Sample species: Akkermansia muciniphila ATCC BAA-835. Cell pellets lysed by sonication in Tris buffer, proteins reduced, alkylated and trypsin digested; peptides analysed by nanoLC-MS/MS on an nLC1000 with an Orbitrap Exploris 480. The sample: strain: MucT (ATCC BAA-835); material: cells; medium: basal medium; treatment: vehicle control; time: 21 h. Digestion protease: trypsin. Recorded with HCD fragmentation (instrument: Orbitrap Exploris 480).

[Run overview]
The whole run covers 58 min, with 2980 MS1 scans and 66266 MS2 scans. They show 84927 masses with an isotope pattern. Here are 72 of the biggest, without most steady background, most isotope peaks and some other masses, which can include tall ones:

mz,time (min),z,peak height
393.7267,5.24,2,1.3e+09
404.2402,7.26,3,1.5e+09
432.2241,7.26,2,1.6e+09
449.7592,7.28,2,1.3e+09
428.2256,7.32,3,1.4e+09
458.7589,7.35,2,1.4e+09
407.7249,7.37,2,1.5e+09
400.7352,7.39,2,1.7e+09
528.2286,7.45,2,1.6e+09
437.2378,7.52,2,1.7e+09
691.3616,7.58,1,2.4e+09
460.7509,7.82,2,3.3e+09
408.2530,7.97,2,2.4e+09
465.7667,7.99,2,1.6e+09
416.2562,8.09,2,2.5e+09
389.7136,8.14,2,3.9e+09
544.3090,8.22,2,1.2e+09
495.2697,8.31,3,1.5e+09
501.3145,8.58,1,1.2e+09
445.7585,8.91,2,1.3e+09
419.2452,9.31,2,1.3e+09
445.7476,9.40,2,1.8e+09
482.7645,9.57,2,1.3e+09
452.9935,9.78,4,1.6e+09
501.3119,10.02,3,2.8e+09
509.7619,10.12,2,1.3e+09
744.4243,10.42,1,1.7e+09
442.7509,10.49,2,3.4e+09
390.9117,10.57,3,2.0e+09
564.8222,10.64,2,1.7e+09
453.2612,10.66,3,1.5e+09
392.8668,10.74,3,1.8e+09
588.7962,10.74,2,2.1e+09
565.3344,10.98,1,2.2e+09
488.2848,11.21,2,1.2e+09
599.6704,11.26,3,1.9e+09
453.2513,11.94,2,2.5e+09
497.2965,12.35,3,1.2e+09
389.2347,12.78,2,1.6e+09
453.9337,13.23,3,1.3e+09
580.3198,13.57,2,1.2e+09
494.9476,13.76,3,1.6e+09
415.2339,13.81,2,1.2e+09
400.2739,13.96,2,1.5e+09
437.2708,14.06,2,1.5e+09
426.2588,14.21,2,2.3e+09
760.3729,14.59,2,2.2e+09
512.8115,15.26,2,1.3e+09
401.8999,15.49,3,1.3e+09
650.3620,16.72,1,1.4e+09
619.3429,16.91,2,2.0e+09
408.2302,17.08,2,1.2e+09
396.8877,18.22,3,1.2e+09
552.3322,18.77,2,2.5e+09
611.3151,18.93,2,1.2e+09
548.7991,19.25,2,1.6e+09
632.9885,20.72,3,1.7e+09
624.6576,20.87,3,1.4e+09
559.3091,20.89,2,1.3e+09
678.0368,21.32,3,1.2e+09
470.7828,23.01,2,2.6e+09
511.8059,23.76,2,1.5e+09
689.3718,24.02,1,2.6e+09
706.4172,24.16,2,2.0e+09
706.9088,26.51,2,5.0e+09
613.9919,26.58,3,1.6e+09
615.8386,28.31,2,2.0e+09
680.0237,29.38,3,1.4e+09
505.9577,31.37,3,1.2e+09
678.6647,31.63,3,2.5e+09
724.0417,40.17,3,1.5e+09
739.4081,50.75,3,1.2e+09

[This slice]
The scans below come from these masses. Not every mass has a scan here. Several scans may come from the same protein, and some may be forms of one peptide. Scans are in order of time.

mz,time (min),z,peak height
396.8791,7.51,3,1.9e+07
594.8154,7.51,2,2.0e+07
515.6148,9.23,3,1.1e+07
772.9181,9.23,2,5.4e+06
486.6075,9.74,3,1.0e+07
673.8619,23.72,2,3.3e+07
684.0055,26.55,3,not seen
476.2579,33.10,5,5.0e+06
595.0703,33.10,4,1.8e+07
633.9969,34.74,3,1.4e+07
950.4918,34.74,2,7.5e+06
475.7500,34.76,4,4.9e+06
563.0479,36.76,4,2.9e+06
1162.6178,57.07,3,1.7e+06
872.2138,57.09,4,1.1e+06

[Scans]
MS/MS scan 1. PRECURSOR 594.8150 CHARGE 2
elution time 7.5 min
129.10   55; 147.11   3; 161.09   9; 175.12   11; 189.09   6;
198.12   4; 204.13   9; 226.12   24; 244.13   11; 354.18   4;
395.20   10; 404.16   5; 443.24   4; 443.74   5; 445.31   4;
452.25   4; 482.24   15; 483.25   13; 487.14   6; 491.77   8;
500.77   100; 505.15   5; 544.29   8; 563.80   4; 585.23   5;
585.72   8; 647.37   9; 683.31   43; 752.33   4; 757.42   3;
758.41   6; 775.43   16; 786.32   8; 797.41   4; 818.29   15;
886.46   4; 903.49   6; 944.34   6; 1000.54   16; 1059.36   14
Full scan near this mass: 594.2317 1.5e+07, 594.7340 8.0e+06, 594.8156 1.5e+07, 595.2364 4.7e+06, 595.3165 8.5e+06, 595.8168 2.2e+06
Top hit: TSPQQSDKIGK
Confidence: 0.99
From: site-specific DNA-methyltransferase (cytosine-N(4)-specific) (Amuc_0325, B2UMV9)
What each peak is:
ion	m/z
y1+	147.11
y2+	204.13
y4+	445.31
y6+	647.37
y7+	775.43
y8+	903.49
y8++	452.25
y9+	1000.54
y9++	500.77
y10++	544.29
b2+	189.09
y1-H2O+	129.10
y7-H2O+	757.42
y7-NH3+	758.41
y8-NH3+	886.46
y8-H2O++	443.24
y8-NH3++	443.74
y9-H2O++	491.77
a2+	161.09
int(PQ-CO)	198.12
int(PQ)	226.12
int(DK)	244.13
int(PQQ)	354.18

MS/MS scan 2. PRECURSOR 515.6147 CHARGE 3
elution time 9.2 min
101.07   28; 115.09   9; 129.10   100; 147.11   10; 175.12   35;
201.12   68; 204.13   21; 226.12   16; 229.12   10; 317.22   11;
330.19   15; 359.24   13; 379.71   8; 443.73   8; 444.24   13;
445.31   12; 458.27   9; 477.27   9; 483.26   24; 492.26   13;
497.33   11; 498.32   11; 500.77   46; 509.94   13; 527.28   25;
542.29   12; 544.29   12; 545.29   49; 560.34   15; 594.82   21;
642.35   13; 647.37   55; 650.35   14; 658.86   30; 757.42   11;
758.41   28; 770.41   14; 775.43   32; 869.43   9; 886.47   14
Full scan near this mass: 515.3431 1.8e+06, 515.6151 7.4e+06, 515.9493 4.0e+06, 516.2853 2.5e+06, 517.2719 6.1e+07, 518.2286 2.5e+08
Relative to scan 1, the neutral mass is about 356.21 Da heavier. Recurring here: that scan's y1+, y2+, y4+, y6+, y7+, y9++ and y10++. Moved by the same mass: that scan's b2+ to 545.29 (b5+ here).
Top hit: DLKTSPQQSDKIGK
Confidence: 0.99
From: site-specific DNA-methyltransferase (cytosine-N(4)-specific) (Amuc_0325, B2UMV9)
What each peak is:
ion	m/z
y1+	147.11
y2+	204.13
y3+	317.22
y4+	445.31
y5+	560.34
y6+	647.37
y7+	775.43
y9++	500.77
y10++	544.29
y11++	594.82
y12++	658.86
y13+++	477.27
b2+	229.12
b4+	458.27
b5+	545.29
b6+	642.35
b7+	770.41
y1-H2O+	129.10
y7-H2O+	757.42
y7-NH3+	758.41
y7-NH3++	379.71
y8-NH3+	886.47
y8-NH3++	443.73
y9-NH3++	492.26
y12-NH3++	650.35
b5-H2O+	527.28
a2+	201.12
precursor-NH3+++	509.94
int(PQ)	226.12
int(SDKI)	444.24
imm. Q	101.07

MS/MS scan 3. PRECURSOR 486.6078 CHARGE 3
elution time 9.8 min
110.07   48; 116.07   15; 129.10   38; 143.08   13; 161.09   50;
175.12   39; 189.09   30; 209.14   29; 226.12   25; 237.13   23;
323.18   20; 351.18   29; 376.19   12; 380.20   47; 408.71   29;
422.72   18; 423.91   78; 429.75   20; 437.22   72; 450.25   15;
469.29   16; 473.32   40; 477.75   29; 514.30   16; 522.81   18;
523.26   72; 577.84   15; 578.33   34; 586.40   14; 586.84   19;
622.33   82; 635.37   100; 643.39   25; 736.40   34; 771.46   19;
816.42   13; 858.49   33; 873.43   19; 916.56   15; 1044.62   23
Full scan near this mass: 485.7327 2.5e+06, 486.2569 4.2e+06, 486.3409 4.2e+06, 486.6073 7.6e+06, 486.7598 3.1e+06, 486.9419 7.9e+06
Against scan 1, this peptide measures about 269.19 Da heavier. Recurring here: scan 1's b2+. Moved by the same mass, divided by the ion's charge: scan 1's y2+ to 473.32 (y4+ here), y6+ to 916.56 (y8+ here), y7+ to 1044.62 (y9+ here), y8++ to 586.84 (y10++ here), y9++ to 635.37 (y11++ here).
Top hit: TSPQQSDKIGKLR
Confidence: 0.99
From: site-specific DNA-methyltransferase (cytosine-N(4)-specific) (Amuc_0325, B2UMV9)
What each peak is:
ion	m/z
y1+	175.12
y4+	473.32
y5+	586.40
y8+	916.56
y9+	1044.62
y9++	522.81
y10++	586.84
y11++	635.37
y11+++	423.91
b2+	189.09
y9-NH3++	514.30
y10-H2O++	577.84
y10-NH3++	578.33
a2+	161.09

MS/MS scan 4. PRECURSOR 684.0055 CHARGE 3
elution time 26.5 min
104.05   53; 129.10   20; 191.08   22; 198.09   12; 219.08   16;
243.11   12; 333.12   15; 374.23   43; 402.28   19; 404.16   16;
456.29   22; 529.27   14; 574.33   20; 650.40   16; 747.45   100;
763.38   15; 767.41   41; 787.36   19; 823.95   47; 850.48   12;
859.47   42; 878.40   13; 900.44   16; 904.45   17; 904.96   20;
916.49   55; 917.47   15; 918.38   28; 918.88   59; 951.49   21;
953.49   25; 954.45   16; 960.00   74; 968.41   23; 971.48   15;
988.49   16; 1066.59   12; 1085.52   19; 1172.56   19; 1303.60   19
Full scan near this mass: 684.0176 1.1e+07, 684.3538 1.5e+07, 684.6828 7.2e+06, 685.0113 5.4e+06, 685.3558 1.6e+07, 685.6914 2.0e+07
Top hit: QNPSVQNSEICYLGDVRK
Confidence: 0.90
From: site-specific DNA-methyltransferase (cytosine-N(4)-specific) (Amuc_0325, B2UMV9)
What each peak is:
ion	m/z
y3+	402.28
y5+	574.33
y7+	850.48
y8+	953.49
y16++	904.45
b2+	243.11
y1-H2O+	129.10
y16++ iso1	904.96
Further peaks fit a co-eluting peptide: MSNALGRLSEEDPTFRVK, charge 3, m/z 684.02; its peaks: b2+ 219.08, b3+ 333.12, b4+ 404.16, y5+ 650.40, y6+ 747.45, b12+ 1303.60

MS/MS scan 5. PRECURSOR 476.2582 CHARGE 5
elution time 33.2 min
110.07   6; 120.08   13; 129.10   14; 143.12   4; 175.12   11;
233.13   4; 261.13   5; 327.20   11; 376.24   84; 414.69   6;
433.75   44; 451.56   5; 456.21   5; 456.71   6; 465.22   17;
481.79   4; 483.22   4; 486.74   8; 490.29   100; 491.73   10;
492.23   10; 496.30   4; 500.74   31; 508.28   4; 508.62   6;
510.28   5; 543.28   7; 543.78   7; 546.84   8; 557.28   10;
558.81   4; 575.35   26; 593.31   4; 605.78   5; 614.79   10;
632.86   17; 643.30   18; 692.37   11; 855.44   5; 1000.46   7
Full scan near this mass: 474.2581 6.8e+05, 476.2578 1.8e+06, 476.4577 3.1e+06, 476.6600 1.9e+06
Top hit: KWNFHDTAIDGILDVRHAIR
Confidence: 0.99
From: site-specific DNA-methyltransferase (cytosine-N(4)-specific) (Amuc_0325, B2UMV9)
What each peak is:
ion	m/z
y1+	175.12
y4+	496.30
y6++	376.24
y7++	433.75
y8++	490.29
y8+++	327.20
y9++	546.84
y10++	575.35
y11++	632.86
b6++	414.69
b7++	465.22
b8+	1000.46
b8++	500.74
b9++	557.28
b10++	614.79
b11++	643.30
b7-H2O++	456.21
b7-NH3++	456.71
b8-H2O++	491.73
b8-NH3++	492.23
b10-H2O++	605.78
imm. H	110.07
imm. F	120.08

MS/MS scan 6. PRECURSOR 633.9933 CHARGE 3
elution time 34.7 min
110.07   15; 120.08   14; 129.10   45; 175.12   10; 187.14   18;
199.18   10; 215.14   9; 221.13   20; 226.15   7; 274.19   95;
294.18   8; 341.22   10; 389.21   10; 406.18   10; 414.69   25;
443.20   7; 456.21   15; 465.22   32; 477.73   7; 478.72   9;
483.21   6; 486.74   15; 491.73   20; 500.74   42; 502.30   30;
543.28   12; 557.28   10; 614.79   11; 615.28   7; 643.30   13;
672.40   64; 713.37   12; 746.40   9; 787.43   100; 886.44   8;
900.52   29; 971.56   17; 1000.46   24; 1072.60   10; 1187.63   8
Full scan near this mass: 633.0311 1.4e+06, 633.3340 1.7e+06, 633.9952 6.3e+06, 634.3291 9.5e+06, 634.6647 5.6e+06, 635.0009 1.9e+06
Relative to scan 5, this peptide measures about 477.30 Da lighter. The peaks in common include that scan's b6++, b7++, b8+, b8++, b9++, b10++, b11++ and y1+.
Top hit: KWNFHDTAIDGILDVR
Confidence: 0.90
From: site-specific DNA-methyltransferase (cytosine-N(4)-specific) (Amuc_0325, B2UMV9)
What each peak is:
ion	m/z
y1+	175.12
y2+	274.19
y3+	389.21
y4+	502.30
y6+	672.40
y7+	787.43
y8+	900.52
y9+	971.56
y10+	1072.60
y11+	1187.63
y15++	886.44
b6++	414.69
b7++	465.22
b8+	1000.46
b8++	500.74
b9++	557.28
b10++	614.79
b11++	643.30
b6-NH3++	406.18
b7-H2O++	456.21
b8-H2O++	491.73
imm. H	110.07
imm. F	120.08

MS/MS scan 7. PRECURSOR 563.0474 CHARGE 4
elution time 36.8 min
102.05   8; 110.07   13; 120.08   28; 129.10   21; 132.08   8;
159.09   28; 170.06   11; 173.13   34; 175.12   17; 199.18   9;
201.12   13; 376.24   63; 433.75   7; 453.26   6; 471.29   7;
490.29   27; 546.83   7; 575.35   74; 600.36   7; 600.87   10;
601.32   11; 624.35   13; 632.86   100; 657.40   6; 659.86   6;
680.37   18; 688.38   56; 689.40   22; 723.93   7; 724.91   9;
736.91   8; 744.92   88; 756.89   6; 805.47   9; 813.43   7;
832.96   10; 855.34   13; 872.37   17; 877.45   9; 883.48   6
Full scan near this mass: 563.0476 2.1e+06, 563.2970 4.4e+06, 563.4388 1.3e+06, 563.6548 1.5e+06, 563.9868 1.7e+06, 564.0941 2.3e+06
Relative to scan 5, this peptide measures about 128.09 Da lighter. Shared peaks include that scan's y1+, y6++, y7++, y8++, y9++, y10++ and y11++. Moved by the same mass: that scan's b8+ to 872.37 (b7+ here).
Top hit: WNFHDTAIDGILDVRHAIR
Confidence: 0.99
From: site-specific DNA-methyltransferase (cytosine-N(4)-specific) (Amuc_0325, B2UMV9)
What each peak is:
ion	m/z
y1+	175.12
y6++	376.24
y7++	433.75
y8++	490.29
y9++	546.83
y10++	575.35
y11++	632.86
y12++	689.40
y13++	724.91
y15++	832.96
y16+++	601.32
b7+	872.37
y11-NH3++	624.35
b7-NH3+	855.34
imm. H	110.07
imm. F	120.08
imm. W	159.09

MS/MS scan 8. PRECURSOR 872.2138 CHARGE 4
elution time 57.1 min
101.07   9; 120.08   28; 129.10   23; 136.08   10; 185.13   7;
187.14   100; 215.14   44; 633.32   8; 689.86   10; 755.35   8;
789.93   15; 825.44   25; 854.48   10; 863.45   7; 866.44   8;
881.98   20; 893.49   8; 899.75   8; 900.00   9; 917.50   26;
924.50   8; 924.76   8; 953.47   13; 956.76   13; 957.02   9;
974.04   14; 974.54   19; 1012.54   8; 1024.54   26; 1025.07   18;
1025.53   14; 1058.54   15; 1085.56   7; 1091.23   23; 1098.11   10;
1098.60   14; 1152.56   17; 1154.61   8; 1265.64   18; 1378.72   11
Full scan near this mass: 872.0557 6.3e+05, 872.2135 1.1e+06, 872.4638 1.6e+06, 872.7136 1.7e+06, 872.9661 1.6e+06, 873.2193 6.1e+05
Top hit: TIVDNDDYKNLFTIALASIIIQASNMFRNGK
Confidence: 0.90
From: site-specific DNA-methyltransferase (cytosine-N(4)-specific) (Amuc_0325, B2UMV9)
What each peak is:
ion	m/z
y7+	866.44
y8+	953.47
y10+	1152.56
y11+	1265.64
y11++	633.32
y12+	1378.72
y12++	689.86
y14++	789.93
y15++	825.44
y16++	881.98
y17++	917.50
y18++	974.04
y20++	1098.11
y29+++	1091.23
b2+	215.14
y1-H2O+	129.10
a2+	187.14
int(IA)	185.13
imm. Q	101.07
imm. F	120.08
imm. Y	136.08
y18++ iso1	974.54

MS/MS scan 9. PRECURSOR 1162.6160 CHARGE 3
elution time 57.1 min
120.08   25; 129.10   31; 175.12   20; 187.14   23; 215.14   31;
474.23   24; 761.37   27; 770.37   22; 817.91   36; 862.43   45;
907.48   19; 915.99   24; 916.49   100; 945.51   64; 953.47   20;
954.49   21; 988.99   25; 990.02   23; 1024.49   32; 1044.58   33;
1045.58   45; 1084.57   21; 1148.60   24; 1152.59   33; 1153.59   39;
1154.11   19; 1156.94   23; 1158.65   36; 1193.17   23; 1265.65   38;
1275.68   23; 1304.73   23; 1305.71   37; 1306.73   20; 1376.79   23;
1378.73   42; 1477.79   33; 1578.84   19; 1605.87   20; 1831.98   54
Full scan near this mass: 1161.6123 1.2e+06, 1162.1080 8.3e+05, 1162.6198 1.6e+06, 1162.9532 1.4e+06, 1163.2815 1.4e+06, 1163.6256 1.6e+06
Same neutral mass as scan 8, in a different charge state and at about the same time. Recurring here: scan 8's b2+, y8+, y11+ and y12+.
Top hit: TIVDNDDYKNLFTIALASIIIQASNMFRNGK
Confidence: 0.90
From: site-specific DNA-methyltransferase (cytosine-N(4)-specific) (Amuc_0325, B2UMV9)
What each peak is:
ion	m/z
y8+	953.47
y9+	1024.49
y11+	1265.65
y12+	1378.73
y14+	1578.84
b2+	215.14
b13++	770.37
b15++	862.43
b17++	954.49
y1-H2O+	129.10
b13-H2O++	761.37
b14-H2O++	817.91
b18-H2O++	988.99
b21-H2O++	1158.65
a2+	187.14
precursor-NH3+++	1156.94
imm. F	120.08

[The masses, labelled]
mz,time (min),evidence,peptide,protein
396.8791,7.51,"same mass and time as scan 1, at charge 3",TSPQQSDKIGK,site-specific DNA-methyltransferase (cytosine-N(4)-specific) (B2UMV9)
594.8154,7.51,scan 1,TSPQQSDKIGK,site-specific DNA-methyltransferase (cytosine-N(4)-specific) (B2UMV9)
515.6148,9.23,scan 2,DLKTSPQQSDKIGK,site-specific DNA-methyltransferase (cytosine-N(4)-specific) (B2UMV9)
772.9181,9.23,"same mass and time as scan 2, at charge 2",DLKTSPQQSDKIGK,site-specific DNA-methyltransferase (cytosine-N(4)-specific) (B2UMV9)
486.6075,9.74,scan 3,TSPQQSDKIGKLR,site-specific DNA-methyltransferase (cytosine-N(4)-specific) (B2UMV9)
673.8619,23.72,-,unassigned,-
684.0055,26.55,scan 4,QNPSVQNSEICYLGDVRK,site-specific DNA-methyltransferase (cytosine-N(4)-specific) (B2UMV9)
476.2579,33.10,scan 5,KWNFHDTAIDGILDVRHAIR,site-specific DNA-methyltransferase (cytosine-N(4)-specific) (B2UMV9)
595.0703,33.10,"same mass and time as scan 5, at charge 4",KWNFHDTAIDGILDVRHAIR,site-specific DNA-methyltransferase (cytosine-N(4)-specific) (B2UMV9)
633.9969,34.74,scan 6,KWNFHDTAIDGILDVR,site-specific DNA-methyltransferase (cytosine-N(4)-specific) (B2UMV9)
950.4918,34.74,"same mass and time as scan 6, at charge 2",KWNFHDTAIDGILDVR,site-specific DNA-methyltransferase (cytosine-N(4)-specific) (B2UMV9)
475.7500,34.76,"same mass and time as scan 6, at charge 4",KWNFHDTAIDGILDVR,site-specific DNA-methyltransferase (cytosine-N(4)-specific) (B2UMV9)
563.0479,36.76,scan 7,WNFHDTAIDGILDVRHAIR,site-specific DNA-methyltransferase (cytosine-N(4)-specific) (B2UMV9)
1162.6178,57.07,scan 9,TIVDNDDYKNLFTIALASIIIQASNMFRNGK,site-specific DNA-methyltransferase (cytosine-N(4)-specific) (B2UMV9)
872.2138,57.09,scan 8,TIVDNDDYKNLFTIALASIIIQASNMFRNGK,site-specific DNA-methyltransferase (cytosine-N(4)-specific) (B2UMV9)

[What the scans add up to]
- Scans 1, 2, 3, 4, 5, 6, 7, 8 and 9: 8 peptides of site-specific DNA-methyltransferase (cytosine-N(4)-specific) (Amuc_0325, B2UMV9). These scans cover residues 142-192, 232-249 and 407-422 of its 431 residues.